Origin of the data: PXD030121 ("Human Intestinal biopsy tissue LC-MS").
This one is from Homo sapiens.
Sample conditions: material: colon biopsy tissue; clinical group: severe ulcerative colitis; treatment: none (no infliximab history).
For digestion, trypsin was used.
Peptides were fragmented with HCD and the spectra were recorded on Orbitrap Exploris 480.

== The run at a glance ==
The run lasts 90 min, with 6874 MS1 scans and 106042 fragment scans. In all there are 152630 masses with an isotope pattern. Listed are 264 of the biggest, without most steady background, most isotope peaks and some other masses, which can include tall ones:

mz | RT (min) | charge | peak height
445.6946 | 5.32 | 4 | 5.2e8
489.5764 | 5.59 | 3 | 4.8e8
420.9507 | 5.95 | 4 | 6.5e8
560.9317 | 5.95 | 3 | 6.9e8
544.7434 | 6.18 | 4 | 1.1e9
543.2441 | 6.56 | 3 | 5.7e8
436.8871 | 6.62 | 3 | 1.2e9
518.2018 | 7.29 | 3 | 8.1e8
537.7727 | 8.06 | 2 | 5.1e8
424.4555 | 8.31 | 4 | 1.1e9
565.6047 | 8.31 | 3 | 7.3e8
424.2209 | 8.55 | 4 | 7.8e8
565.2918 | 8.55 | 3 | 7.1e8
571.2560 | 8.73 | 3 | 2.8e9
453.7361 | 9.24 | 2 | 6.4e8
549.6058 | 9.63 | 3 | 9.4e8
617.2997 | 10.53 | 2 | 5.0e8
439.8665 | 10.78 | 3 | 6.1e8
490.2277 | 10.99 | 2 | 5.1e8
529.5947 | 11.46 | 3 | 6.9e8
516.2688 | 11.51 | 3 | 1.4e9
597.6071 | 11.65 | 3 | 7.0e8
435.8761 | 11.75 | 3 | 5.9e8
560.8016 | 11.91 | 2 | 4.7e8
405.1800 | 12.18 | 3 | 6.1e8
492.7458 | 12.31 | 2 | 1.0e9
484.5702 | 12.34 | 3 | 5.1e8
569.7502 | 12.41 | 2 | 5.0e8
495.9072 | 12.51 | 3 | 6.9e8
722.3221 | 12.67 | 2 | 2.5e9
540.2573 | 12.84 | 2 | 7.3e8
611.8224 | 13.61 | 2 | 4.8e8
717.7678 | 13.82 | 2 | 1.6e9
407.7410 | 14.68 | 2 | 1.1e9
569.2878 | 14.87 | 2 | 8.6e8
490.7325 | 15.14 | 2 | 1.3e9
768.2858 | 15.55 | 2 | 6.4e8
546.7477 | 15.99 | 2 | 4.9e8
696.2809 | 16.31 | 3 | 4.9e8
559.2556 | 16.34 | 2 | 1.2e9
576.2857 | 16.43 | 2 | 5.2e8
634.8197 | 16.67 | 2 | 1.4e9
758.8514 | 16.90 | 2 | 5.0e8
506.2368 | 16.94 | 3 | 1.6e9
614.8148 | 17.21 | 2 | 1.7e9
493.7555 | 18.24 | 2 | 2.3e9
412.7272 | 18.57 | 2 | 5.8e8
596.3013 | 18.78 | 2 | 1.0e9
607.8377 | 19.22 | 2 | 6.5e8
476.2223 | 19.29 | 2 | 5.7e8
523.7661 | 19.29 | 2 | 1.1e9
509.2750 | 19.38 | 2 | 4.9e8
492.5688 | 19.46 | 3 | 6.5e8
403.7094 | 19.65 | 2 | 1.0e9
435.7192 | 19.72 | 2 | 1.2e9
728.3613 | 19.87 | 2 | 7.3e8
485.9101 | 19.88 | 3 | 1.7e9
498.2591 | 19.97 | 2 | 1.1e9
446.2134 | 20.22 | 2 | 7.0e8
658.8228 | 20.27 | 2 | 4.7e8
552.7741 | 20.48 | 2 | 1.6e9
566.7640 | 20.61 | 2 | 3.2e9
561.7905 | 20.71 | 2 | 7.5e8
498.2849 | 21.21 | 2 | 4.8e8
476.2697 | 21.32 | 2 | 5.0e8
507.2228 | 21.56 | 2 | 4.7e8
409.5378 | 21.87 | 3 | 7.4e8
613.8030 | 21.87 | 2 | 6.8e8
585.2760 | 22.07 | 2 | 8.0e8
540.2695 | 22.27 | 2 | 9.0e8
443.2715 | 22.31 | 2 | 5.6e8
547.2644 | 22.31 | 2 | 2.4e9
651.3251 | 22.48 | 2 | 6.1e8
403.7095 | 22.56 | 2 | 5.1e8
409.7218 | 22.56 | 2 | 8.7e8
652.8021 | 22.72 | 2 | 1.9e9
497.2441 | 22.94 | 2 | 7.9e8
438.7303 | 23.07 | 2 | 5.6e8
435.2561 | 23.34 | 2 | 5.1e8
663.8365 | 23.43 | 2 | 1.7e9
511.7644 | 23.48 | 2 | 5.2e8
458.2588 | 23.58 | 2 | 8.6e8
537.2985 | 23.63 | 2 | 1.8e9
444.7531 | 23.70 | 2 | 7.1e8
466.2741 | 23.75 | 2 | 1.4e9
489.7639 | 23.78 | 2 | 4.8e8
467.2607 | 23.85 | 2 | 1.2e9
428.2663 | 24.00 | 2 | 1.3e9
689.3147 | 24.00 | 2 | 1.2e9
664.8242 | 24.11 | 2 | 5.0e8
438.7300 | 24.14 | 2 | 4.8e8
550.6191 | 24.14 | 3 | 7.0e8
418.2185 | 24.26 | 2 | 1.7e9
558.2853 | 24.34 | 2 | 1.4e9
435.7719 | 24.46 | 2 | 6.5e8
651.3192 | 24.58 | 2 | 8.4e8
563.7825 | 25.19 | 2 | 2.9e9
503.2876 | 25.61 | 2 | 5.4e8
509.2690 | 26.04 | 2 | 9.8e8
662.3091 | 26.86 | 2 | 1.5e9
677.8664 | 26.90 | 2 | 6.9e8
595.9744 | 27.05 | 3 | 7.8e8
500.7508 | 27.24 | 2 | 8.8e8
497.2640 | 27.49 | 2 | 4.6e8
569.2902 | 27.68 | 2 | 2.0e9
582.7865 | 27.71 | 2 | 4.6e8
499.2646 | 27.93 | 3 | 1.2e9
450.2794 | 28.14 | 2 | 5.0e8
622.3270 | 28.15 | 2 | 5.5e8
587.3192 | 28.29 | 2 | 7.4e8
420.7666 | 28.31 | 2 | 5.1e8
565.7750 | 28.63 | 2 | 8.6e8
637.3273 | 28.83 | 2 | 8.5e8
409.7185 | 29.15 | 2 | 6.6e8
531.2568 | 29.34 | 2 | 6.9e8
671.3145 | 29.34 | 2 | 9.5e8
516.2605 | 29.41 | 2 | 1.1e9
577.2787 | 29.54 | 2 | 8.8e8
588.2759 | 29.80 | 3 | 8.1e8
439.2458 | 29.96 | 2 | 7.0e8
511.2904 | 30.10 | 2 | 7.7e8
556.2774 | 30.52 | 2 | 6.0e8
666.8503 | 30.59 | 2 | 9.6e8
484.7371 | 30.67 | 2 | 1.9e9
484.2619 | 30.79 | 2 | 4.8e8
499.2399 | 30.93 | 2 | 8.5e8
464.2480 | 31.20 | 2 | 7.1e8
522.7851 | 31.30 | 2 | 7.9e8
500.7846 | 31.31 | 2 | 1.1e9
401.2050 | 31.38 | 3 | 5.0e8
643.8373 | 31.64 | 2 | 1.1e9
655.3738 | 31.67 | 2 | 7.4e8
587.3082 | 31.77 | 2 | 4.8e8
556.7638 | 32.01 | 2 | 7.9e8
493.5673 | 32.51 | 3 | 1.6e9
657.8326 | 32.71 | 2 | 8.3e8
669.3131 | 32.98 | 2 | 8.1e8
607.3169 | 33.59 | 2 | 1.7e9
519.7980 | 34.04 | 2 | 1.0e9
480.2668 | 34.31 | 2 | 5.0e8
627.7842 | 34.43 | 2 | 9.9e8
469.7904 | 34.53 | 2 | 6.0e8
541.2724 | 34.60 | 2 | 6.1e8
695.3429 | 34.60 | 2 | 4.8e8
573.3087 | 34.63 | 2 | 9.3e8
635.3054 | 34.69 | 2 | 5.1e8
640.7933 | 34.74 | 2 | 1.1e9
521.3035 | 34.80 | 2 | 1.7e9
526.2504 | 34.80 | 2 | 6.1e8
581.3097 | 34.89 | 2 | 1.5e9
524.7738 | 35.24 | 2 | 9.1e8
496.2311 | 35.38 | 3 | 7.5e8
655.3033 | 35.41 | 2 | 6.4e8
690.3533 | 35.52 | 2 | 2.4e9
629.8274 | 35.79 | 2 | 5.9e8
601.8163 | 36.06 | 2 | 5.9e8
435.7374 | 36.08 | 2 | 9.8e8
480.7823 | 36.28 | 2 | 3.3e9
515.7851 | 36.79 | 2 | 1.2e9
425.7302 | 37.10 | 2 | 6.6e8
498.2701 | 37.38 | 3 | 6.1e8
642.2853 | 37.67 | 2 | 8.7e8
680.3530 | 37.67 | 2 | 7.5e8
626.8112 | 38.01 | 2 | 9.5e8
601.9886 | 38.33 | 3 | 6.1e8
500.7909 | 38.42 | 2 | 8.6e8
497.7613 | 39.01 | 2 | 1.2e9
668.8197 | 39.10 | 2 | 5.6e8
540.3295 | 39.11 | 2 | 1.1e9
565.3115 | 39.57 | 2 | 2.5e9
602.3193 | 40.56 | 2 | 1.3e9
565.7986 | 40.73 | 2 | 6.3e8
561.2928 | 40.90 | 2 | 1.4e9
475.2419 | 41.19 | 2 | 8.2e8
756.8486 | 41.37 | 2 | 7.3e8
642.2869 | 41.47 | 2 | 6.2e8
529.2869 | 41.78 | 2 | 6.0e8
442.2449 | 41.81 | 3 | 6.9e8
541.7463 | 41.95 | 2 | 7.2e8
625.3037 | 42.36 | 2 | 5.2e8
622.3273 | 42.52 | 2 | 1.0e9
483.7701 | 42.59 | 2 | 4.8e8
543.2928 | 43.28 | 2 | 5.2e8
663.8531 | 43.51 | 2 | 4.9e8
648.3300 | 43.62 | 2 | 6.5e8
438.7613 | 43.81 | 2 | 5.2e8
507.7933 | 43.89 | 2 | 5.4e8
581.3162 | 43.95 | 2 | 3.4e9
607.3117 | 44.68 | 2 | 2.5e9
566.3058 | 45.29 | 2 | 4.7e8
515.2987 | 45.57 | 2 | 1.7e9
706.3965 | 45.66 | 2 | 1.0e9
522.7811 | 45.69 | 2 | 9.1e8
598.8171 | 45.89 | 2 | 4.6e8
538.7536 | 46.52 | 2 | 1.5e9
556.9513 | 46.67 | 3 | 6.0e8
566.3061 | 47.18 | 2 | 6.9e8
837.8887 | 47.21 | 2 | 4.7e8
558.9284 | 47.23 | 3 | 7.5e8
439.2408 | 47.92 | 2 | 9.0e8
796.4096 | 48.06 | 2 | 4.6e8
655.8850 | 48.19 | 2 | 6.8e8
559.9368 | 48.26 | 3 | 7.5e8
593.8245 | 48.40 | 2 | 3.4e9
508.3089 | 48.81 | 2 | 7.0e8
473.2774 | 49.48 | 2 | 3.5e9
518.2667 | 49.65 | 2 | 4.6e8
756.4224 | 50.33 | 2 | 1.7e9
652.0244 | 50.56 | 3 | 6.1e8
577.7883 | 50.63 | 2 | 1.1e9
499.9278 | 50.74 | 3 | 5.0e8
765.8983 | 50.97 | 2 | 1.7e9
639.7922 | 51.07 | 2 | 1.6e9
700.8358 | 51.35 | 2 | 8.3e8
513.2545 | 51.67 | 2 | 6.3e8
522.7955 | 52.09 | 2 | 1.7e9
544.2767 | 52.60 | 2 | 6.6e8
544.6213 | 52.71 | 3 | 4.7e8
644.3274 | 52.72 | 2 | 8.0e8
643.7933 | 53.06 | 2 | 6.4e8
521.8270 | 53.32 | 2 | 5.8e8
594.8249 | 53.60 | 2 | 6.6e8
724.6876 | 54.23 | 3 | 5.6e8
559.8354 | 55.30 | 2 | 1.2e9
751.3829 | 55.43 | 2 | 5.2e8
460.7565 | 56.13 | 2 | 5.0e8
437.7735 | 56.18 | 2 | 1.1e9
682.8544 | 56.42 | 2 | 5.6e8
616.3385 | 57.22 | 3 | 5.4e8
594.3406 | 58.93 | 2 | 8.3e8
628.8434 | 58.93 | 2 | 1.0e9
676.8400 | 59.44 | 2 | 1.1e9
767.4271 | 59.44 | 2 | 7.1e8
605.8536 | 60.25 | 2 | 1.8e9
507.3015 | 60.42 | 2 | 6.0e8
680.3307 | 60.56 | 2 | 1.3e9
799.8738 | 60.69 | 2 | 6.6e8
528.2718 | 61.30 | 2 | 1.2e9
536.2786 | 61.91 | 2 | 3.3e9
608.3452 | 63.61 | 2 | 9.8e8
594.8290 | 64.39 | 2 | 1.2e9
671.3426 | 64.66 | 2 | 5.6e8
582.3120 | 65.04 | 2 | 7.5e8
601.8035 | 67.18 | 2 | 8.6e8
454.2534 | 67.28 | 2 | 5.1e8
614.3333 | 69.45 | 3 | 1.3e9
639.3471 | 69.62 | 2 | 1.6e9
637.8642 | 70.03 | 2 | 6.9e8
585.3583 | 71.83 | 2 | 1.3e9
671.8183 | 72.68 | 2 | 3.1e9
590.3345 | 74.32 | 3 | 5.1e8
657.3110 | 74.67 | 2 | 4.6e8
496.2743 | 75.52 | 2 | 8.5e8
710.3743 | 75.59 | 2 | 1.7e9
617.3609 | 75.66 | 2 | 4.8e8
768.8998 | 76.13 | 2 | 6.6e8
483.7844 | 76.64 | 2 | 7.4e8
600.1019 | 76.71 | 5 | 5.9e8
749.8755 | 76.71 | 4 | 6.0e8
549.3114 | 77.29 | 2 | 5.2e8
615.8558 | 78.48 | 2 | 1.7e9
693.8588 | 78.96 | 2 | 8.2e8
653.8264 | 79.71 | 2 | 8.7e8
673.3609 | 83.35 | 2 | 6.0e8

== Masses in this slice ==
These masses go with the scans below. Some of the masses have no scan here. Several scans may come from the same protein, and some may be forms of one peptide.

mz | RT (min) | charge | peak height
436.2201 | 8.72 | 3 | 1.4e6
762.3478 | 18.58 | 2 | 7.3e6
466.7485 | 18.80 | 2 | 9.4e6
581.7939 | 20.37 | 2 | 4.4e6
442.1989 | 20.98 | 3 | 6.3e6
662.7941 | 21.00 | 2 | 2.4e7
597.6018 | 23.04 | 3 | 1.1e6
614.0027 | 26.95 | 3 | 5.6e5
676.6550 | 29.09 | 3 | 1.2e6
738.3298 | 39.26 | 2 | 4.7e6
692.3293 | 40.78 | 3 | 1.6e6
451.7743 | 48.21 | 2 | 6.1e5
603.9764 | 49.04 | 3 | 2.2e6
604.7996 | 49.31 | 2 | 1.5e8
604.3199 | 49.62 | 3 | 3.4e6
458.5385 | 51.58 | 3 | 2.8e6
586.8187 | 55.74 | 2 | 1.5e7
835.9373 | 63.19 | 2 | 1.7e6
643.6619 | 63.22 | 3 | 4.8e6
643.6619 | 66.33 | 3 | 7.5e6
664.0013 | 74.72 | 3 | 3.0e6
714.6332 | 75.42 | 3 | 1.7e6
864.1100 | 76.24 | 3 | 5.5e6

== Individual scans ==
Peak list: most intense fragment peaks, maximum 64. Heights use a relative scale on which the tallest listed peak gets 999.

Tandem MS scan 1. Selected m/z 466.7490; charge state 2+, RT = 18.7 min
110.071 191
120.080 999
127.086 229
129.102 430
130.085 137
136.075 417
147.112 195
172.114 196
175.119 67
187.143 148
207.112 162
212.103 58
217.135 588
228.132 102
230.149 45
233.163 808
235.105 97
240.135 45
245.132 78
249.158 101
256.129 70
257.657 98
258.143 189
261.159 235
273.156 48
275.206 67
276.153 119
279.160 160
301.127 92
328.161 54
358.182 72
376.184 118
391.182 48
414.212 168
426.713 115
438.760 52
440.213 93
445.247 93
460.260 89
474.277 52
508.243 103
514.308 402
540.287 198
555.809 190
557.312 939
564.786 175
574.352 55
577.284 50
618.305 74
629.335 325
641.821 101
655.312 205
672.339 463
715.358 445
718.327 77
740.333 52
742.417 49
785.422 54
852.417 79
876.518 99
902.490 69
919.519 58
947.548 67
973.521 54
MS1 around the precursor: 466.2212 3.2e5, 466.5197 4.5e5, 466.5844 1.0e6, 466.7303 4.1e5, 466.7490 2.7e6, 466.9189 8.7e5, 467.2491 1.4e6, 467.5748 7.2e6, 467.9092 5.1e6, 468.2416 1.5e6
Candidate sequences:
* FLDPK[Carbamyl]NR, 90%
Assigned peaks: 175.119 [y1+ +R], 460.260 [y3+ +K[Carbamyl]N], 557.312 [y4+ +P], 279.160 [y4++], 672.339 [y5+ +D], 785.422 [y6+ +L], 261.159 [b2+ +FL], 376.184 [b3+ +D], 540.287 [y4-NH3+], 655.312 [y5-NH3+], 328.161 [y5-NH3++], 233.163 [a2+], 120.080 [Imm-F]

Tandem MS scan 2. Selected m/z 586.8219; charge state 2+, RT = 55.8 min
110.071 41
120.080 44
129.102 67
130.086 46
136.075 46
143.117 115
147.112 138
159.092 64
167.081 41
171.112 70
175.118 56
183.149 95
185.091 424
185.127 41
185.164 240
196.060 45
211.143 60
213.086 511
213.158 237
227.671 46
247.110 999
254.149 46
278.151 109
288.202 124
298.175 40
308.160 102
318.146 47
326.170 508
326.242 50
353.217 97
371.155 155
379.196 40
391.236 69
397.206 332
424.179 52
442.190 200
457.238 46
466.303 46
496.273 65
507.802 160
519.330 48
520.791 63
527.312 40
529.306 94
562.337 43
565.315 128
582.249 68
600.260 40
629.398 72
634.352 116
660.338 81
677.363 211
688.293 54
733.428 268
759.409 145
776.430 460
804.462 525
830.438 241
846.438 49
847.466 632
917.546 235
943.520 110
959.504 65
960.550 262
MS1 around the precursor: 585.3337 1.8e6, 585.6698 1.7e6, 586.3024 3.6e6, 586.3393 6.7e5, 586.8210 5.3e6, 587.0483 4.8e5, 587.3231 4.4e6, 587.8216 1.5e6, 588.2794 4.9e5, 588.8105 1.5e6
Candidate sequences:
* DPLAVDK[Carbamyl]IMK, 90%
Assigned peaks: 147.112 [y1+ +K], 278.151 [y2+ +M], 391.236 [y3+ +I], 562.337 [y4+ +K[Carbamyl]], 677.363 [y5+ +D], 776.430 [y6+ +V], 847.466 [y7+ +A], 960.550 [y8+ +L], 529.306 [y9++ +P], 213.086 [b2+ +DP], 326.170 [b3+ +L], 397.206 [b4+ +A], 496.273 [b5+ +V], 129.102 [y1-H2O+], 130.086 [y1-NH3+], 660.338 [y5-NH3+], 759.409 [y6-NH3+], 830.438 [y7-NH3+], 943.520 [y8-NH3+], 520.791 [y9-NH3++], 308.160 [b3-H2O+], 379.196 [b4-H2O+], 185.091 [a2+], 298.175 [a3+], 143.117 [internal AV-CO], 171.112 [internal AV], 183.149 [internal PL-CO], 185.127 [internal LA], 211.143 [internal PL], 457.238 [internal AVDK[Carbamyl]]

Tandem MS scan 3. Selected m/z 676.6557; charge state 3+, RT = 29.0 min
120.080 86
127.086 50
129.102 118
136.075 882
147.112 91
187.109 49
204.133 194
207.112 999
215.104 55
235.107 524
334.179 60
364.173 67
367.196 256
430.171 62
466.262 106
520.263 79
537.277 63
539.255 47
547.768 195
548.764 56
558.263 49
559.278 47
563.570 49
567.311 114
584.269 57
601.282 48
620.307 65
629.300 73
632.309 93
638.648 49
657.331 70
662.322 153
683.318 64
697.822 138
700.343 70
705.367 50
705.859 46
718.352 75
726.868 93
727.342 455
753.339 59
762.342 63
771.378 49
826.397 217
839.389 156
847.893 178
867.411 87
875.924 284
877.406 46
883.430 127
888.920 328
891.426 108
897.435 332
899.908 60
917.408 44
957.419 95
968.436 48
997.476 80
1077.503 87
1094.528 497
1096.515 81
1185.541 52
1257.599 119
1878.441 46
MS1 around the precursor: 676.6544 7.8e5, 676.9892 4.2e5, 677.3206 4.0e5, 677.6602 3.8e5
Candidate sequences:
* AYVK[Carbamyl]EHYPNGVC[Carbamidomethyl]TVYGK, 90%
Assigned peaks: 147.112 [y1+ +K], 204.133 [y2+ +G], 367.196 [y3+ +Y], 466.262 [y4+ +V], 567.311 [y5+ +T], 727.342 [y6+ +C[Carbamidomethyl]], 364.173 [y6++], 826.397 [y7+ +V], 883.430 [y8+ +G], 997.476 [y9+ +N], 1094.528 [y10+ +P], 547.768 [y10++], 1257.599 [y11+ +Y], 629.300 [y11++], 697.822 [y12++ +H], 762.342 [y13++ +E], 847.893 [y14++ +K[Carbamyl]], 897.435 [y15++ +V], 235.107 [b2+ +AY], 334.179 [b3+ +V], 771.378 [b6+ +K[Carbamyl]EH], 129.102 [y1-H2O+], 187.109 [y2-NH3+], 1077.503 [y10-NH3+], 539.255 [y10-NH3++], 620.307 [y11-H2O++], 753.339 [y13-H2O++], 839.389 [y14-NH3++], 888.920 [y15-NH3++], 917.408 [b7-NH3+], 1185.541 [b10-NH3+], 207.112 [a2+], 430.171 [internal EHY], 537.277 [internal VK[Carbamyl]EH], 136.075 [Imm-Y]

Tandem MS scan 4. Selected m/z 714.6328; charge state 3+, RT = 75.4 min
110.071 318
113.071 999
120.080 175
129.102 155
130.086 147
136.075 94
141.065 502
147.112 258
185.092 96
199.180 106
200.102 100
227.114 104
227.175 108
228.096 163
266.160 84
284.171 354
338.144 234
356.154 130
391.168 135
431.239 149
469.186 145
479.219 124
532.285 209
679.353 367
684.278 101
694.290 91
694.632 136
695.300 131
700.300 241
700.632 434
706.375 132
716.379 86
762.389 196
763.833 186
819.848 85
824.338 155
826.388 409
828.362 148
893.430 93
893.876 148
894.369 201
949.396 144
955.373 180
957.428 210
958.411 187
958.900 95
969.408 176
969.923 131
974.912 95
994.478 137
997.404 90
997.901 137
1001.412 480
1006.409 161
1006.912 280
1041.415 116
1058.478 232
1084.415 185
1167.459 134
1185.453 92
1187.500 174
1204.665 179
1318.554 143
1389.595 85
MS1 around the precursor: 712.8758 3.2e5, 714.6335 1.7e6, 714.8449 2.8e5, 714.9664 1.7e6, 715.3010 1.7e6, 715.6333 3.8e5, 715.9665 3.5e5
Candidate sequences:
* [Carbamyl]-PSQMEHAMETMM[Oxidation]FTFHK, 60%
* none of these, 40%
Assigned peaks: 147.112 [y1+ +K], 284.171 [y2+ +H], 431.239 [y3+ +F], 532.285 [y4+ +T], 679.353 [y5+ +F], 826.388 [y6+ +M[Oxidation]], 957.428 [y7+ +M], 479.219 [y7++], 1058.478 [y8+ +T], 1318.554 [y10+ +ME], 1389.595 [y11+ +A], 695.300 [y11++], 763.833 [y12++ +H], 893.876 [y14++ +ME], 1001.412 [y16++ +SQ], 141.065 [b1+ +[Carbamyl]-P], 228.096 [b2+ +S], 356.154 [b3+ +Q], 824.338 [b7+], 955.373 [b8+ +M], 1084.415 [b9+ +E], 1185.453 [b10+ +T], 129.102 [y1-H2O+], 130.086 [y1-NH3+], 266.160 [y2-H2O+], 762.389 [y6-CH4SO+], 893.430 [y7-CH4SO+], 994.478 [y8-CH4SO+], 819.848 [y13-NH3++], 949.396 [y15-NH3++], 338.144 [b3-H2O+], 469.186 [b4-H2O+], 1167.459 [b10-H2O+], 113.071 [a1+], 200.102 [a2+], 110.071 [Imm-H], 120.080 [Imm-F]

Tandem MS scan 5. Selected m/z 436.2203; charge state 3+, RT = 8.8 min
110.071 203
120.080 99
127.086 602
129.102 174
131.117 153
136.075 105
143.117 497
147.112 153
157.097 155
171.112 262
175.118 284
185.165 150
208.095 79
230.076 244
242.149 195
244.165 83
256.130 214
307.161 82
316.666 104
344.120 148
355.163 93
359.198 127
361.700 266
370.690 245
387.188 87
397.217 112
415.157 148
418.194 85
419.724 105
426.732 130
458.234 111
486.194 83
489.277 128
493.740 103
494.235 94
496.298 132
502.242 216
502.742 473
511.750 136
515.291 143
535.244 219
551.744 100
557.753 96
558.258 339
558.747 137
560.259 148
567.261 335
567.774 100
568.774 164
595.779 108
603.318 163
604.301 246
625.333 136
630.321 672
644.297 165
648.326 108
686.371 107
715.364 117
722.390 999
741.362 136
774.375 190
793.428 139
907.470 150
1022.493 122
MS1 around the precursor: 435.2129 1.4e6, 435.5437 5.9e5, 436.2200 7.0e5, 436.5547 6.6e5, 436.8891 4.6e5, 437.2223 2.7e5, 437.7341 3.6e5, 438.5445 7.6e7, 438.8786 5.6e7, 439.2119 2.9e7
Candidate sequences:
* VANDNAPEHALR, 99%
Assigned peaks: 175.118 [y1+ +R], 496.298 [y4+ +HAL], 625.333 [y5+ +E], 722.390 [y6+ +P], 361.700 [y6++], 793.428 [y7+ +A], 397.217 [y7++], 907.470 [y8+ +N], 1022.493 [y9+ +D], 511.750 [y9++], 568.774 [y10++ +N], 171.112 [b2+ +VA], 502.742 [y9-H2O++], 560.259 [y10-NH3++], 595.779 [y11-NH3++], 558.258 [b11-NH3++], 143.117 [a2+], 230.076 [internal ND], 344.120 [internal NDN], 415.157 [internal ANDN], 110.071 [Imm-H]

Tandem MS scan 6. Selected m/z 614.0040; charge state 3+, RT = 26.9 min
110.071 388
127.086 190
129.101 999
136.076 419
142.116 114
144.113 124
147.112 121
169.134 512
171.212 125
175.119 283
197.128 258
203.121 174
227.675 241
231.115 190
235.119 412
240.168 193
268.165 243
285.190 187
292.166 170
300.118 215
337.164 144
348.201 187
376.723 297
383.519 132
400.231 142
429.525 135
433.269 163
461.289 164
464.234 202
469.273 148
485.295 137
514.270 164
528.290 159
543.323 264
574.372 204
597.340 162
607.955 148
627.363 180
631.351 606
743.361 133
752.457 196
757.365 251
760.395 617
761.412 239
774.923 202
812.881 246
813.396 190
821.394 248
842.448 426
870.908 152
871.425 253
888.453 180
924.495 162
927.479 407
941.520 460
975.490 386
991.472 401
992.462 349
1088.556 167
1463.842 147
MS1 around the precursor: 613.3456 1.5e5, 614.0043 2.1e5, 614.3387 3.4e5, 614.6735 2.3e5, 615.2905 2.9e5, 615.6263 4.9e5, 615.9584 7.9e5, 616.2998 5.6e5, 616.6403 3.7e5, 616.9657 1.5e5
Candidate sequences:
* YKPHILLSQENTQIR, 99%
Assigned peaks: 175.119 [y1+ +R], 631.351 [y5+], 760.395 [y6+ +E], 888.453 [y7+ +Q], 975.490 [y8+ +S], 1088.556 [y9+ +L], 774.923 [y13++], 292.166 [b2+ +YK], 752.457 [b6+], 376.723 [b6++], 433.269 [b7++ +L], 743.361 [y6-NH3+], 871.425 [y7-NH3+], 348.201 [internal PHI], 461.289 [internal PHIL], 574.372 [internal PHILL], 110.071 [Imm-H], 136.076 [Imm-Y]

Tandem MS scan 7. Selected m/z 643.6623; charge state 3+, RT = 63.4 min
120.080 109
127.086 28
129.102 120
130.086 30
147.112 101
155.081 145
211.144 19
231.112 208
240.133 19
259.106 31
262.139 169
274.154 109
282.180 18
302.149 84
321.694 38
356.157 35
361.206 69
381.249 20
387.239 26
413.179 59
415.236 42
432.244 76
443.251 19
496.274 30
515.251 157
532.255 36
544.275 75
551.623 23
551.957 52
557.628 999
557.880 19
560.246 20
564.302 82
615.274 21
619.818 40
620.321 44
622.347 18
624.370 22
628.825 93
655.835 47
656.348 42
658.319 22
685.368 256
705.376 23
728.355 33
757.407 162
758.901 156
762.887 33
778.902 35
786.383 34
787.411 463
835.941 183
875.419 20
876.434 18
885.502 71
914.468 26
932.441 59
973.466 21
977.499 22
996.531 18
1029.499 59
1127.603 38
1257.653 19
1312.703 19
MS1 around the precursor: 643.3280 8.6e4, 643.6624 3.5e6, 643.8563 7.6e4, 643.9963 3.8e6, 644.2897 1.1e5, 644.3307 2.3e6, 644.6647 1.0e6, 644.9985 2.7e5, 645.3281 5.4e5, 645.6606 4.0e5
Candidate sequences:
* [Glu->pyro-Glu]-EFPGFLENQKDPLAVDK, 75%
* none of these, 25%
Assigned peaks: 147.112 [y1+ +K], 262.139 [y2+ +D], 361.206 [y3+ +V], 432.244 [y4+ +A], 321.694 [y6++ +PL], 757.407 [y7+ +D], 885.502 [y8+ +K], 443.251 [y8++], 1127.603 [y10+ +NQ], 564.302 [y10++], 628.825 [y11++ +E], 685.368 [y12++ +L], 758.901 [y13++ +F], 787.411 [y14++ +G], 835.941 [y15++ +P], 557.628 [y15+++], 259.106 [b2+ +[Glu->pyro-Glu]-EF], 356.157 [b3+ +P], 413.179 [b4+ +G], 560.246 [b5+ +F], 129.102 [y1-H2O+], 130.086 [y1-NH3+], 624.370 [y6-H2O+], 996.531 [y9-NH3+], 619.818 [y11-H2O++], 778.902 [y14-NH3++], 231.112 [a2+], 532.255 [a5+], 127.086 [internal PG-CO], 155.081 [internal PG], 211.144 [internal PL], 282.180 [internal PLA], 302.149 [internal FPG], 381.249 [internal PLAV], 496.274 [internal PLAVD], 544.275 [internal PGFLE], 658.319 [internal PGFLEN], 120.080 [Imm-F], 620.321 [y11-H2O++ 13C]

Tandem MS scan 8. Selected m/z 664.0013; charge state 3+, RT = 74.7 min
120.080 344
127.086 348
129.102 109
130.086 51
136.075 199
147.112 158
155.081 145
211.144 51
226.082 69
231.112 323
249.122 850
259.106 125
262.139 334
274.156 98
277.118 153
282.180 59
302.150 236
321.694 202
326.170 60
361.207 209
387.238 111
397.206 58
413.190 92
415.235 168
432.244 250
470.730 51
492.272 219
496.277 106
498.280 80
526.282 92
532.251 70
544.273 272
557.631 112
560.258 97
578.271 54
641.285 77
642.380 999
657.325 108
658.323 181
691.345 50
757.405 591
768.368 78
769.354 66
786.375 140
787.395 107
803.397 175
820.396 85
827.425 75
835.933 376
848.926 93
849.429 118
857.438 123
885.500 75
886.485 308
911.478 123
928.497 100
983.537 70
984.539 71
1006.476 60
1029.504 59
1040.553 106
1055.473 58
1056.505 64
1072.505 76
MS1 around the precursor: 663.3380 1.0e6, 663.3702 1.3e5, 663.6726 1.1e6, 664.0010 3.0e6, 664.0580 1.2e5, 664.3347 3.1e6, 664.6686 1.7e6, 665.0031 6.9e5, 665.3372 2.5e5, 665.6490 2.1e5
Candidate sequences:
* EFPGFLENQK[Carbamyl]DPLAVDK, 90%
Assigned peaks: 147.112 [y1+ +K], 262.139 [y2+ +D], 361.207 [y3+ +V], 432.244 [y4+ +A], 642.380 [y6+ +PL], 321.694 [y6++], 757.405 [y7+ +D], 928.497 [y8+ +K[Carbamyl]], 857.438 [y15++], 277.118 [b2+ +EF], 691.345 [b6+], 820.396 [b7+ +E], 129.102 [y1-H2O+], 130.086 [y1-NH3+], 911.478 [y8-NH3+], 848.926 [y15-NH3++], 259.106 [b2-H2O+], 249.122 [a2+], 658.323 [prec-NH3+++], 127.086 [internal PG-CO], 155.081 [internal PG], 211.144 [internal PL], 282.180 [internal PLA], 302.150 [internal FPG], 326.170 [internal DPL], 397.206 [internal DPLA], 415.235 [internal PGFL], 496.277 [internal PLAVD], 544.273 [internal PGFLE], 120.080 [Imm-F], 849.429 [y15-NH3++ 13C]

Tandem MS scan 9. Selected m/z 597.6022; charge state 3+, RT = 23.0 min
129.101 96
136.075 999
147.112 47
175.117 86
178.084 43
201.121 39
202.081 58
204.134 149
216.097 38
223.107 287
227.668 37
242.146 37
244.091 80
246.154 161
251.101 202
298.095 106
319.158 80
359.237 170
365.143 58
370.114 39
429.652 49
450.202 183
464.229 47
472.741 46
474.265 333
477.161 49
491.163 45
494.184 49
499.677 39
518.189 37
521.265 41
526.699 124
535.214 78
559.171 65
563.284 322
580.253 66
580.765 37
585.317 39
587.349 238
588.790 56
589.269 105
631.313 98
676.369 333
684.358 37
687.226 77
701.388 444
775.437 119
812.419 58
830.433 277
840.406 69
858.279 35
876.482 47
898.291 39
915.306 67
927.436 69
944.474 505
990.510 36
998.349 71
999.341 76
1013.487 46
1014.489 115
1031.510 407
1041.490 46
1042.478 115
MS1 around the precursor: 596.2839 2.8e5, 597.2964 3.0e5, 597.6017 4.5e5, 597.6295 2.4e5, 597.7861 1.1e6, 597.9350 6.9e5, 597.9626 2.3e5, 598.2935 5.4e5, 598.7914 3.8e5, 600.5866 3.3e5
Candidate sequences:
* C[Carbamidomethyl]HTC[Carbamidomethyl]QNGGTVILMDGK, 99%
Assigned peaks: 147.112 [y1+ +K], 204.134 [y2+ +G], 319.158 [y3+ +D], 450.202 [y4+ +M], 563.284 [y5+ +L], 676.369 [y6+ +I], 775.437 [y7+ +V], 876.482 [y8+ +T], 990.510 [y10+ +GG], 298.095 [b2+ +C[Carbamidomethyl]H], 559.171 [b4+ +TC[Carbamidomethyl]], 687.226 [b5+ +Q], 429.652 [b7++ +NG], 915.306 [b8+ +G], 129.101 [y1-H2O+], 898.291 [b8-NH3+], 998.349 [b9-H2O+], 999.341 [b9-NH3+], 499.677 [b9-H2O++], 216.097 [internal GGT]
Likely interfering peptide: YSNENLDLAR (2+), giving 175.117 [y1+], 246.154 [y2+], 251.101 [b2+], 359.237 [y3+], 365.143 [b3+], 474.265 [y4+], 494.184 [b4+], 587.349 [y5+], 701.388 [y6+], 830.433 [y7+], 944.474 [y8+], 1031.510 [y9+]

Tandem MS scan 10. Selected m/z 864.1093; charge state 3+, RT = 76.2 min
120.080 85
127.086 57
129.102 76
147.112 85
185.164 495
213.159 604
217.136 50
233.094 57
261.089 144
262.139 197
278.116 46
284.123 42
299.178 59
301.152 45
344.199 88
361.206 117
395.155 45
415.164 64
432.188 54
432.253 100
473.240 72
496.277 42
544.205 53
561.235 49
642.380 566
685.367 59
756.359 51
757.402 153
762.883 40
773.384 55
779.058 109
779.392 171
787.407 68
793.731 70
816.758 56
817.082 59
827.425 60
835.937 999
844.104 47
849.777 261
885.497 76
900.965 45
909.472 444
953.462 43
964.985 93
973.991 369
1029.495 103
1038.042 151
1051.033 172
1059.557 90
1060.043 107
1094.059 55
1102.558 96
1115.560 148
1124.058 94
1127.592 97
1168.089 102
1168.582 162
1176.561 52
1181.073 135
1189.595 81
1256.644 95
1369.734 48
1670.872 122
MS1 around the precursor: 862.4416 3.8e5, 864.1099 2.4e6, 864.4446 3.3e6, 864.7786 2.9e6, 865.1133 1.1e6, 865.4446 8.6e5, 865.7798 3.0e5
Against scan 8, the neutral mass is about 600.32 Da heavier. The peaks in common include scan 8's y1+, y2+, y3+, y6+ and y7+.
Candidate sequences:
* VLMEK[Carbamyl]EFPGFLENQKDPLAVDK, 90%
Assigned peaks: 147.112 [y1+ +K], 262.139 [y2+ +D], 361.206 [y3+ +V], 642.380 [y6+ +PLA], 757.402 [y7+ +D], 885.497 [y8+ +K], 1127.592 [y10+ +NQ], 1256.644 [y11+ +E], 1369.734 [y12+ +L], 685.367 [y12++], 787.407 [y14++ +GF], 1670.872 [y15+ +P], 835.937 [y15++], 909.472 [y16++ +F], 973.991 [y17++ +E], 1124.058 [y19++ +EK[Carbamyl]], 1189.595 [y20++ +M], 213.159 [b2+ +VL], 344.199 [b3+ +M], 473.240 [b4+ +E], 773.384 [b6+ +K[Carbamyl]E], 1115.560 [b19++], 129.102 [y1-H2O+], 827.425 [y15-NH3++], 900.965 [y16-NH3++], 964.985 [y17-H2O++], 1051.033 [y18-NH3++], 1181.073 [y20-NH3++], 756.359 [b6-NH3+], 185.164 [a2+], 233.094 [internal ME-CO], 261.089 [internal ME], 301.152 [internal EK[Carbamyl]], 432.188 [internal MEK[Carbamyl]], 496.277 [internal PLAVD], 561.235 [internal MEK[Carbamyl]E], 120.080 [Imm-F]

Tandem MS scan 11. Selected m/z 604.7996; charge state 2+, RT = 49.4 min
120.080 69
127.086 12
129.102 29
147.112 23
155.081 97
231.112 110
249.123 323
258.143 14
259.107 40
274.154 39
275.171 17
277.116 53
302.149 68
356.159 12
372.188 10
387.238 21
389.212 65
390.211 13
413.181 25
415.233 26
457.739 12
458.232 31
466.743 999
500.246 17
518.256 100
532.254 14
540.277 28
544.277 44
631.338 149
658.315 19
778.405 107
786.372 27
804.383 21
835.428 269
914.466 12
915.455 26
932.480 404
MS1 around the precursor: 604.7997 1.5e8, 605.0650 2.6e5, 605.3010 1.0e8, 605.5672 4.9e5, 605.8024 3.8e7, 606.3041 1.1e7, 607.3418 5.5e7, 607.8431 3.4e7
Against scan 8, the neutral mass is about 781.40 Da lighter. Recurring here: scan 8's b2+ and y1+. Shifted by that mass, divided by the ion's charge: that scan's y15++ to 466.743 (y8++ here).
Candidate sequences:
* EFPGFLENQK, 99%
Assigned peaks: 147.112 [y1+ +K], 275.171 [y2+ +Q], 389.212 [y3+ +N], 518.256 [y4+ +E], 631.338 [y5+ +L], 778.405 [y6+ +F], 835.428 [y7+ +G], 932.480 [y8+ +P], 466.743 [y8++], 540.277 [y9++ +F], 277.116 [b2+ +EF], 129.102 [y1-H2O+], 258.143 [y2-NH3+], 372.188 [y3-NH3+], 500.246 [y4-H2O+], 914.466 [y8-H2O+], 915.455 [y8-NH3+], 457.739 [y8-H2O++], 458.232 [y8-NH3++], 259.107 [b2-H2O+], 356.159 [b3-H2O+], 413.181 [b4-H2O+], 249.123 [a2+], 127.086 [internal PG-CO], 155.081 [internal PG], 302.149 [internal FPG], 415.233 [internal PGFL], 544.277 [internal PGFLE], 658.315 [internal PGFLEN], 120.080 [Imm-F]

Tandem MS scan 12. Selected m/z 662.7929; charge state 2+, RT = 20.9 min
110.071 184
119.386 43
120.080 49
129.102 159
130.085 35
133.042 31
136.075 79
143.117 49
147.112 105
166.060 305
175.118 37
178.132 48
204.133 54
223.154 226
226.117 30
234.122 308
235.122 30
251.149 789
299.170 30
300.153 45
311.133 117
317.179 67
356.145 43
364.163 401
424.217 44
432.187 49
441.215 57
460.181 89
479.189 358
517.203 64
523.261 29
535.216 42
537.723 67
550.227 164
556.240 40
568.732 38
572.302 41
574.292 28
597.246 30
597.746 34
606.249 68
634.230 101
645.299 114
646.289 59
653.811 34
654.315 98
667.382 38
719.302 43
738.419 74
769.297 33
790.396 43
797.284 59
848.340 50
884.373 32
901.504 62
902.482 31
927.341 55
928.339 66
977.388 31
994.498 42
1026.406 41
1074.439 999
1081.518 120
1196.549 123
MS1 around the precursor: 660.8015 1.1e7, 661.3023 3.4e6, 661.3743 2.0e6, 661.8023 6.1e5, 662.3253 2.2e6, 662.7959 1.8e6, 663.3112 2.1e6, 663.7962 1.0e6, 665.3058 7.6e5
Candidate sequences:
* AVQVDDDQFC[Carbamidomethyl]K, 90%
Assigned peaks: 147.112 [y1+ +K], 927.341 [y7+], 1026.406 [y8+ +V], 299.170 [b3+ +AVQ], 129.102 [y1-H2O+], 130.085 [y1-NH3+], 568.732 [y9-H2O++], 143.117 [a2+], 120.080 [Imm-F], 133.042 [Imm-C(cam)]

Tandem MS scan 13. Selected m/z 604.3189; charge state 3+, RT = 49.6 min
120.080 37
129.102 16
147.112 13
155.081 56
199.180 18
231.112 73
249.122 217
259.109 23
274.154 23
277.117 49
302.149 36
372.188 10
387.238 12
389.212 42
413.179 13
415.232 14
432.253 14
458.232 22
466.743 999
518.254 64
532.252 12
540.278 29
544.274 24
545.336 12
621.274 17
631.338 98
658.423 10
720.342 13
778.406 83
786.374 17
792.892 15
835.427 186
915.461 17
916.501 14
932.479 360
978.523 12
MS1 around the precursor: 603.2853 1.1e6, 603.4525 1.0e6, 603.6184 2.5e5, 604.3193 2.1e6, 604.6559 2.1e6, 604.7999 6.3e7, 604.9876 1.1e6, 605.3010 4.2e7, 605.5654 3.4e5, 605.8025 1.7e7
Candidate sequences:
* VLMEKEFPGFLENQK isolated at M+2, 90%
Assigned peaks: 147.112 [y1+ +K], 389.212 [y3+ +NQ], 518.254 [y4+ +E], 631.338 [y5+ +L], 778.406 [y6+ +F], 835.427 [y7+ +G], 932.479 [y8+ +P], 466.743 [y8++], 540.278 [y9++ +F], 129.102 [y1-H2O+], 372.188 [y3-NH3+], 915.461 [y8-NH3+], 458.232 [y8-NH3++], 155.081 [internal PG], 249.122 [internal EF-CO], 259.109 [internal EF-H2O], 277.117 [internal EF], 302.149 [internal FPG], 415.232 [internal PGFL], 544.274 [internal PGFLE], 120.080 [Imm-F]

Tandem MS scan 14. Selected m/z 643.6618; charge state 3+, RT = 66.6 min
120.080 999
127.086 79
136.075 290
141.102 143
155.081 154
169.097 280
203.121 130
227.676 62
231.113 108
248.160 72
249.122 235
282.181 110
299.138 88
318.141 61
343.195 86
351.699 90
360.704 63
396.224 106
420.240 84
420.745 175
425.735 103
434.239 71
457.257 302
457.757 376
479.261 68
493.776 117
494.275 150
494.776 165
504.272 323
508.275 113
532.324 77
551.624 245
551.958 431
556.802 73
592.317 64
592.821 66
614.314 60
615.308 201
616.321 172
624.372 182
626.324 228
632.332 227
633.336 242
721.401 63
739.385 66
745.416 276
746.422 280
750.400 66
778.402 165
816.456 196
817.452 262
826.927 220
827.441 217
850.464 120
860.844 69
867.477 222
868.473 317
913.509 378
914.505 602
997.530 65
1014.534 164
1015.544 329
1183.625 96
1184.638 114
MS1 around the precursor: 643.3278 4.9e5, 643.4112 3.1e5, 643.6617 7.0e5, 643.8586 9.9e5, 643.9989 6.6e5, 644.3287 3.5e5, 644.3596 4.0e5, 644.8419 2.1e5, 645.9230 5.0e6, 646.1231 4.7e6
Candidate sequences:
* EFPGFLENQKDPLAVD[Dehydrated]K, 30%
* none of these, 70%
Assigned peaks: 343.195 [y3+ +VD[Dehydrated]K], 624.372 [y6+ +PLA], 739.385 [y7+ +D], 867.477 [y8+ +K], 434.239 [y8++], 778.402 [y14++], 826.927 [y15++ +P], 551.624 [y15+++], 396.224 [y4-H2O+], 721.401 [y7-H2O+], 850.464 [y8-NH3+], 425.735 [y8-NH3++], 249.122 [a2+], 282.181 [internal PLA], 120.080 [Imm-F], 551.958 [y15+++ 13C]

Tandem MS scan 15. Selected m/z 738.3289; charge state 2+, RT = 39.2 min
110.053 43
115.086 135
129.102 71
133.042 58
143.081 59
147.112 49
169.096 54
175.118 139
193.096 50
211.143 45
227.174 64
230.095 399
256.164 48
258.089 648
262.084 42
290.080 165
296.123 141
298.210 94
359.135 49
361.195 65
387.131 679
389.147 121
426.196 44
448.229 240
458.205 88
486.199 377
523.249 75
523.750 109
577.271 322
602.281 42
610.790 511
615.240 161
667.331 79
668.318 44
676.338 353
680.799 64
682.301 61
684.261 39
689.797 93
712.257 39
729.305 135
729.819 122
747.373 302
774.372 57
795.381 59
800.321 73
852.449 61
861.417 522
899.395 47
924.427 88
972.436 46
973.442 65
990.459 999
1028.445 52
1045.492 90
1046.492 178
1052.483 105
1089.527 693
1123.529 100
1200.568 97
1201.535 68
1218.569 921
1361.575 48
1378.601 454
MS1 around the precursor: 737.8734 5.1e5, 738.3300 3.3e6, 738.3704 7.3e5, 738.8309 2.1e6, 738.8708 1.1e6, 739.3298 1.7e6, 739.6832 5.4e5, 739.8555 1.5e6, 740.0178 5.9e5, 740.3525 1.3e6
Candidate sequences:
* PC[Carbamidomethyl]EVENAVESWR, 99%
Assigned peaks: 175.118 [y1+ +R], 361.195 [y2+ +W], 448.229 [y3+ +S], 577.271 [y4+ +E], 676.338 [y5+ +V], 747.373 [y6+ +A], 861.417 [y7+ +N], 990.459 [y8+ +E], 1089.527 [y9+ +V], 1218.569 [y10+ +E], 1378.601 [y11+ +C[Carbamidomethyl]], 689.797 [y11++], 258.089 [b2+ +PC[Carbamidomethyl]], 387.131 [b3+ +E], 486.199 [b4+ +V], 615.240 [b5+ +E], 800.321 [b7+ +NA], 899.395 [b8+ +V], 1200.568 [y10-H2O+], 1201.535 [y10-NH3+], 1361.575 [y11-NH3+], 680.799 [y11-H2O++], 712.257 [b6-NH3+], 230.095 [a2+], 359.135 [a3+], 458.205 [a4+], 729.819 [prec-NH3++], 262.084 [internal C[Carbamidomethyl]E-CO], 290.080 [internal C[Carbamidomethyl]E], 389.147 [internal C[Carbamidomethyl]EV], 133.042 [Imm-C(cam)]

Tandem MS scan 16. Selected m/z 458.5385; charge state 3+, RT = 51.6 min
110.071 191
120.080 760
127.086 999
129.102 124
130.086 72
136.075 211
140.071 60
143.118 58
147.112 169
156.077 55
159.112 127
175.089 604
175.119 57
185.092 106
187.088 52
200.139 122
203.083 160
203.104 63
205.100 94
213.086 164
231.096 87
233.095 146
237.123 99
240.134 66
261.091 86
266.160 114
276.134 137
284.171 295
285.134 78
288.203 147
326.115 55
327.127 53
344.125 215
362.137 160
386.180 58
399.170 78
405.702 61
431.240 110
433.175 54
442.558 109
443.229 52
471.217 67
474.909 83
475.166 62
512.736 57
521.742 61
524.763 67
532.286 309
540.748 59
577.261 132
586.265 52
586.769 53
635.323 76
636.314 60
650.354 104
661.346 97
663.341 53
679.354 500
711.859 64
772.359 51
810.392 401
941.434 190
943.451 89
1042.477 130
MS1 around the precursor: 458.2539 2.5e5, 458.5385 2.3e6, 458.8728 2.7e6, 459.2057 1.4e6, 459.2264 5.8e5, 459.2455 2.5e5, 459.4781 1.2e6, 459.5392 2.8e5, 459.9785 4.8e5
Candidate sequences:
* AMETMMFTFHK, 99%
Assigned peaks: 147.112 [y1+ +K], 284.171 [y2+ +H], 431.240 [y3+ +F], 532.286 [y4+ +T], 679.354 [y5+ +F], 810.392 [y6+ +M], 405.702 [y6++], 941.434 [y7+ +M], 471.217 [y7++], 1042.477 [y8+ +T], 521.742 [y8++], 586.265 [y9++ +E], 203.083 [b2+ +AM], 433.175 [b4+ +ET], 129.102 [y1-H2O+], 130.086 [y1-NH3+], 266.160 [y2-H2O+], 661.346 [y5-H2O+], 512.736 [y8-H2O++], 577.261 [y9-H2O++], 175.089 [a2+], 205.100 [internal TM-CO], 213.086 [internal ET-H2O], 231.096 [internal ET], 233.095 [internal TM], 261.091 [internal ME], 285.134 [internal FH], 344.125 [internal MET-H2O], 362.137 [internal MET], 386.180 [internal TFH], 110.071 [Imm-H], 120.080 [Imm-F], 586.769 [y9++ 13C]

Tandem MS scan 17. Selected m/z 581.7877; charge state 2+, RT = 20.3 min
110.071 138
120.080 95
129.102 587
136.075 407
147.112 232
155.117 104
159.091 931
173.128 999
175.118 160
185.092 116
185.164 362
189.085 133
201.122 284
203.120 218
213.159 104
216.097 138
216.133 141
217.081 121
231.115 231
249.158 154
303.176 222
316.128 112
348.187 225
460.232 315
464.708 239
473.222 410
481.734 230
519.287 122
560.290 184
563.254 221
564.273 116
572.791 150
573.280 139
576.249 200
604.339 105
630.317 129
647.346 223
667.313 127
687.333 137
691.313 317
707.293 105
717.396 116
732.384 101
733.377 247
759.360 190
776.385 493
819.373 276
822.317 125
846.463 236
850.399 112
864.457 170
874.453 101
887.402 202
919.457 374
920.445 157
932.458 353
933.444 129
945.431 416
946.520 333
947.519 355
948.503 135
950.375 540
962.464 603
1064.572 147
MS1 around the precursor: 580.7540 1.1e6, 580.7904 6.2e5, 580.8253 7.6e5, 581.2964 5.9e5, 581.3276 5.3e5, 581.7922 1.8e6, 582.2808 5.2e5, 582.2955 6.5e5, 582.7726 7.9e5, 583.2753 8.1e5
Candidate sequences:
* VMLQQGEAMR, 90%
Assigned peaks: 175.118 [y1+ +R], 563.254 [y5+], 691.313 [y6+ +Q], 819.373 [y7+ +Q], 932.458 [y8+ +L], 231.115 [b2+ +VM], 203.120 [a2+]

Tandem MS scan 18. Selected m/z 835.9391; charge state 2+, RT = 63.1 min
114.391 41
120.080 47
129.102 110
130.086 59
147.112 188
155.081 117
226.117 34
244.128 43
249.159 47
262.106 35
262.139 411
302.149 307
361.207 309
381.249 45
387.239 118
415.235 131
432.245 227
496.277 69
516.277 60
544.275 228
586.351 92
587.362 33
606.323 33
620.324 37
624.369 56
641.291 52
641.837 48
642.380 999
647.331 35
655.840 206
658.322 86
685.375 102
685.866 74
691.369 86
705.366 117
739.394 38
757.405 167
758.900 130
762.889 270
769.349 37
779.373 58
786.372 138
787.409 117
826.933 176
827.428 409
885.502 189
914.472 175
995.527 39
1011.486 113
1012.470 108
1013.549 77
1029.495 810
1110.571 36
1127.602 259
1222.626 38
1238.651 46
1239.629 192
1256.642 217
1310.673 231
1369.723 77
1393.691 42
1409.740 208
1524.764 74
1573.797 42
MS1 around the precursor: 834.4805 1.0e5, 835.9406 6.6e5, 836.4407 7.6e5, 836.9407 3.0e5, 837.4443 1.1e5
Against scan 8, this peptide measures about 319.12 Da lighter. The peaks in common include scan 8's y1+, y2+, y3+, y4+, y6+ and y7+.
Candidate sequences:
* PGFLENQKDPLAVDK, 99%
Assigned peaks: 147.112 [y1+ +K], 262.139 [y2+ +D], 361.207 [y3+ +V], 432.245 [y4+ +A], 642.380 [y6+ +PL], 757.405 [y7+ +D], 885.502 [y8+ +K], 1013.549 [y9+ +Q], 1127.602 [y10+ +N], 1256.642 [y11+ +E], 1369.723 [y12+ +L], 685.375 [y12++], 758.900 [y13++ +F], 1573.797 [y14+ +G], 787.409 [y14++], 155.081 [b2+ +PG], 302.149 [b3+ +F], 415.235 [b4+ +L], 544.275 [b5+ +E], 658.322 [b6+ +N], 786.372 [b7+ +Q], 914.472 [b8+ +K], 1029.495 [b9+ +D], 1239.629 [b11+ +PL], 620.324 [b11++], 1310.673 [b12+ +A], 655.840 [b12++], 1409.740 [b13+ +V], 705.366 [b13++], 1524.764 [b14+ +D], 762.889 [b14++], 129.102 [y1-H2O+], 130.086 [y1-NH3+], 244.128 [y2-H2O+], 624.369 [y6-H2O+], 739.394 [y7-H2O+], 1110.571 [y10-NH3+], 1238.651 [y11-H2O+], 641.291 [b6-NH3+], 769.349 [b7-NH3+], 1011.486 [b9-H2O+], 1012.470 [b9-NH3+], 647.331 [b12-NH3++], 387.239 [a4+], 516.277 [a5+], 826.933 [prec-H2O++], 827.428 [prec-NH3++], 381.249 [internal PLAV], 496.277 [internal PLAVD], 120.080 [Imm-F]

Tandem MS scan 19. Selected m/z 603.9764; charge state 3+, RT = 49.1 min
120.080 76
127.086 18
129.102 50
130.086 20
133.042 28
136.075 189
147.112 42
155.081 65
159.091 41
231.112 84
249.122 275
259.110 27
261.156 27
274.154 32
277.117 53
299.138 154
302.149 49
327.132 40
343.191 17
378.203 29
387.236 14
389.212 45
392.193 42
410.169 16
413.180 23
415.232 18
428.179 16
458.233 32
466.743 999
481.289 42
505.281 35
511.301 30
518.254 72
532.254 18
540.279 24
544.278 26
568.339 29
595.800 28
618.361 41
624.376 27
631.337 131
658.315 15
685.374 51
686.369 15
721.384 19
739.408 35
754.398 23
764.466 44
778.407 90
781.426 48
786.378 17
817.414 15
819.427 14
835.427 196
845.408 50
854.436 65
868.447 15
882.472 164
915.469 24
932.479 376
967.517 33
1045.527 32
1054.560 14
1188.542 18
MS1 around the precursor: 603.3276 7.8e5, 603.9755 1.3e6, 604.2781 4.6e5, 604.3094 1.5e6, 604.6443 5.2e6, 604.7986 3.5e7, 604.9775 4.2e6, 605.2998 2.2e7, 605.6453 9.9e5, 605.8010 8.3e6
Candidate sequences:
* VLMEKEFPGFLENQK isolated at M+1, 98%
Assigned peaks: 147.112 [y1+ +K], 389.212 [y3+ +NQ], 518.254 [y4+ +E], 631.337 [y5+ +L], 778.407 [y6+ +F], 835.427 [y7+ +G], 932.479 [y8+ +P], 466.743 [y8++], 540.279 [y9++ +F], 129.102 [y1-H2O+], 130.086 [y1-NH3+], 817.414 [y7-H2O+], 458.233 [y8-NH3++], 127.086 [internal PG-CO], 155.081 [internal PG], 249.122 [internal EF-CO], 261.156 [internal FL], 277.117 [internal EF], 302.149 [internal FPG], 415.232 [internal PGFL], 544.278 [internal PGFLE], 658.315 [internal PGFLEN], 120.080 [Imm-F]

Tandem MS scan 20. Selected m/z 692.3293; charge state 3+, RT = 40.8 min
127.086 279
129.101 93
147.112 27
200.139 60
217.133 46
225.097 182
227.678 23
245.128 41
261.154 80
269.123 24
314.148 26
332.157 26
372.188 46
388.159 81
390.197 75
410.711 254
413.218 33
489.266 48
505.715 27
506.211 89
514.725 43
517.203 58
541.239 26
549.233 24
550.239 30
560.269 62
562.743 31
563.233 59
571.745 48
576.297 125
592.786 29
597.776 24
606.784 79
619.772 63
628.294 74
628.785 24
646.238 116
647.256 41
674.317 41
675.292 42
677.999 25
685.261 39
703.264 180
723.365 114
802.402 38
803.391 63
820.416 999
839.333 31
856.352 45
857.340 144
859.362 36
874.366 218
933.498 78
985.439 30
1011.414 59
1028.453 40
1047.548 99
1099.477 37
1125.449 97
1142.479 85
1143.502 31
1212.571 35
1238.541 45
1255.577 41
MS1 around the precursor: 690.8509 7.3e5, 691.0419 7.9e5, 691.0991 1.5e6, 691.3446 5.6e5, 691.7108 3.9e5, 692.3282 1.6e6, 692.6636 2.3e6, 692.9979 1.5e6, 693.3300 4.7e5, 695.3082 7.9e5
Candidate sequences:
* SHYEEGPGK[Carbamyl]NLPFSVENK, 90%
Assigned peaks: 147.112 [y1+ +K], 261.154 [y2+ +N], 390.197 [y3+ +E], 489.266 [y4+ +V], 576.297 [y5+ +S], 723.365 [y6+ +F], 820.416 [y7+ +P], 410.711 [y7++], 933.498 [y8+ +L], 1047.548 [y9+ +N], 225.097 [b2+ +SH], 388.159 [b3+ +Y], 517.203 [b4+ +E], 646.238 [b5+ +E], 703.264 [b6+ +G], 857.340 [b8+ +PG], 1028.453 [b9+ +K[Carbamyl]], 514.725 [b9++], 1142.479 [b10+ +N], 571.745 [b10++], 1255.577 [b11+ +L], 628.294 [b11++], 129.101 [y1-H2O+], 372.188 [y3-H2O+], 802.402 [y7-H2O+], 803.391 [y7-NH3+], 685.261 [b6-H2O+], 839.333 [b8-H2O+], 1011.414 [b9-NH3+], 505.715 [b9-H2O++], 506.211 [b9-NH3++], 1125.449 [b10-NH3+], 562.743 [b10-H2O++], 563.233 [b10-NH3++], 1238.541 [b11-NH3+], 619.772 [b11-NH3++], 217.133 [internal PF-CO], 245.128 [internal PF], 314.148 [internal PFS-H2O], 332.157 [internal PFS], 560.269 [internal PFSVE], 674.317 [internal PFSVEN]

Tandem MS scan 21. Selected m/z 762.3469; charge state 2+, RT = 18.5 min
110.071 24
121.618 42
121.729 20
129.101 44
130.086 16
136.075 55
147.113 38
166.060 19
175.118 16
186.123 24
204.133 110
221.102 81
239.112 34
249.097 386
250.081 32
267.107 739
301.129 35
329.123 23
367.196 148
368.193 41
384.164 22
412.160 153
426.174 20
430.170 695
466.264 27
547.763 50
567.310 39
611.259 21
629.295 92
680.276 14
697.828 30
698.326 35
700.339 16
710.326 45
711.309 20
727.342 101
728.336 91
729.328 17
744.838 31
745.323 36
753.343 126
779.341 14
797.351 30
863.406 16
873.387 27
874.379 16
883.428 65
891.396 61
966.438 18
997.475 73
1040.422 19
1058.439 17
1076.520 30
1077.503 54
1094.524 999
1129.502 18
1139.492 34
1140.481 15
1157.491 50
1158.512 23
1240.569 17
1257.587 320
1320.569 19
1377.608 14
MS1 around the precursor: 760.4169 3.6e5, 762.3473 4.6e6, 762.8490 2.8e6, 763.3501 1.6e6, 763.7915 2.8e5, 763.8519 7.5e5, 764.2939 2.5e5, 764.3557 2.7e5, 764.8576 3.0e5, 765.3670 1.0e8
Against scan 3, the neutral mass is about 504.27 Da lighter. Shared peaks include that scan's y6+, y8+, y9+, y10+, y10++, y11+, y11++ and y12++. Moved by the same mass: scan 3's b6+ to 267.107 (b2+ here).
Candidate sequences:
* EHYPNGVC[Carbamidomethyl]TVYGK, 99%
Assigned peaks: 147.113 [y1+ +K], 204.133 [y2+ +G], 367.196 [y3+ +Y], 466.264 [y4+ +V], 567.310 [y5+ +T], 727.342 [y6+ +C[Carbamidomethyl]], 883.428 [y8+ +GV], 997.475 [y9+ +N], 1094.524 [y10+ +P], 547.763 [y10++], 1257.587 [y11+ +Y], 629.295 [y11++], 697.828 [y12++ +H], 267.107 [b2+ +EH], 430.170 [b3+ +Y], 797.351 [b7+], 1058.439 [b9+ +C[Carbamidomethyl]T], 1157.491 [b10+ +V], 1320.569 [b11+ +Y], 129.101 [y1-H2O+], 130.086 [y1-NH3+], 186.123 [y2-H2O+], 1076.520 [y10-H2O+], 1077.503 [y10-NH3+], 1240.569 [y11-NH3+], 249.097 [b2-H2O+], 412.160 [b3-H2O+], 680.276 [b6-H2O+], 779.341 [b7-H2O+], 1040.422 [b9-H2O+], 1139.492 [b10-H2O+], 1140.481 [b10-NH3+], 239.112 [a2+], 1129.502 [a10+], 753.343 [prec-H2O++], 301.129 [internal HY], 368.193 [internal PNGV], 110.071 [Imm-H], 136.075 [Imm-Y], 698.326 [y12++ 13C]

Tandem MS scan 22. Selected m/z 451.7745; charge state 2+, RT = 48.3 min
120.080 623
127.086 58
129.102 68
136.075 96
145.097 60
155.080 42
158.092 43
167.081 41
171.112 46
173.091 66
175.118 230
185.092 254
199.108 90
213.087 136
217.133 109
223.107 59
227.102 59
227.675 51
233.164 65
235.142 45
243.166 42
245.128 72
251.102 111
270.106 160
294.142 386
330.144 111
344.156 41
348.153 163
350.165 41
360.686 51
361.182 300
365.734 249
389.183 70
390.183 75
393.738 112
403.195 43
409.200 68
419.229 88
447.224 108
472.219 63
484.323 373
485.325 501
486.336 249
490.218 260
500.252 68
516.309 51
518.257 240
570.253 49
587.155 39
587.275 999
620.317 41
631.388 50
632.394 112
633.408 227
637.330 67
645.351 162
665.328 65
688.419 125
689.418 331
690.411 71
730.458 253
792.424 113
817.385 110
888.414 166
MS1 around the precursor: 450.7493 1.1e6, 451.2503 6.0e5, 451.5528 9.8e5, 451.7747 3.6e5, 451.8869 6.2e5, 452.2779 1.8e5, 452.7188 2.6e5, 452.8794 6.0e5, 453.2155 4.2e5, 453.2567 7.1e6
Candidate sequences:
* ATPFLVVR, 95%
Assigned peaks: 175.118 [y1+ +R], 486.336 [y4+ +LVV], 633.408 [y5+ +F], 730.458 [y6+ +P], 365.734 [y6++], 173.091 [b2+ +AT], 158.092 [y1-NH3+], 155.080 [b2-H2O+], 145.097 [a2+], 120.080 [Imm-F]

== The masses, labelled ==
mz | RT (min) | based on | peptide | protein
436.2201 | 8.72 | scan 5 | VANDNAPEHALR | LAMTOR3
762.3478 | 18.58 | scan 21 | EHYPNGVC[Carbamidomethyl]TVYGK | CAPZA2
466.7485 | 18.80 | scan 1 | FLDPK[Carbamyl]NR | CAPZA2
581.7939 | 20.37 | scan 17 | VMLQQGEAMR | RBCK1
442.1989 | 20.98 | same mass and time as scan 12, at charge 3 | AVQVDDDQFC[Carbamidomethyl]K | SIKE1
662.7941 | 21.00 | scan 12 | AVQVDDDQFC[Carbamidomethyl]K | SIKE1
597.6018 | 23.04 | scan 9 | C[Carbamidomethyl]HTC[Carbamidomethyl]QNGGTVILMDGK | C9
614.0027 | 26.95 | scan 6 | YKPHILLSQENTQIR | SIKE1
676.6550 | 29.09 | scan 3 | AYVK[Carbamyl]EHYPNGVC[Carbamidomethyl]TVYGK | CAPZA2
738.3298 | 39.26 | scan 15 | PC[Carbamidomethyl]EVENAVESWR | CAPZA2
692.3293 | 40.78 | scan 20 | SHYEEGPGK[Carbamyl]NLPFSVENK | COX7C
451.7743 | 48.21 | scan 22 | ATPFLVVR | COX7C
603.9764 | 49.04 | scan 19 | VLMEKEFPGFLENQK isolated at M+1 | S100A10
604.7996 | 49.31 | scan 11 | EFPGFLENQK | S100A10
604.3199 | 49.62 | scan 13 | VLMEKEFPGFLENQK isolated at M+2 | S100A10
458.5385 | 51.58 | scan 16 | AMETMMFTFHK | S100A10
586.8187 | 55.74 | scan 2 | DPLAVDK[Carbamyl]IMK | S100A10
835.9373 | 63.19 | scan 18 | PGFLENQKDPLAVDK | S100A10
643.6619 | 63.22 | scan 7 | [Glu->pyro-Glu]-EFPGFLENQKDPLAVDK (uncertain) | S100A10, if the peptide is right
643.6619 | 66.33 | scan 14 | EFPGFLENQKDPLAVD[Dehydrated]K (only a guess) | S100A10, if the peptide is right
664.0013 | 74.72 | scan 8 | EFPGFLENQK[Carbamyl]DPLAVDK | S100A10
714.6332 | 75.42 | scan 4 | [Carbamyl]-PSQMEHAMETMM[Oxidation]FTFHK (uncertain) | S100A10, if the peptide is right
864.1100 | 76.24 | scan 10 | VLMEK[Carbamyl]EFPGFLENQKDPLAVDK | S100A10

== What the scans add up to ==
- Scans 1, 3, 15 and 21: 4 peptides of F-actin-capping protein subunit alpha-2 (CAPZA2, P47755). These scans cover residues 87-93, 110-121 and 130-146 of its 286 residues.
- Scans 2, 8, 10, 11, 13, 16, 18 and 19: 7 peptides of Protein S100-A10 (S100A10, P60903). These scans cover residues 8-18 and 33-57 of its 97 residues. Scans 4, 7 and 14 may belong here too.
- Scans 6 and 12: 2 peptides of Suppressor of IKBKE 1 (SIKE1, Q9BRV8). These scans cover residues 67-81 and 155-165 of its 207 residues.
- Scans 20 and 22: 2 peptides of Cytochrome c oxidase subunit 7C, mitochondrial (COX7C, P15954). These scans cover residues 17-34 and 50-57 of its 63 residues.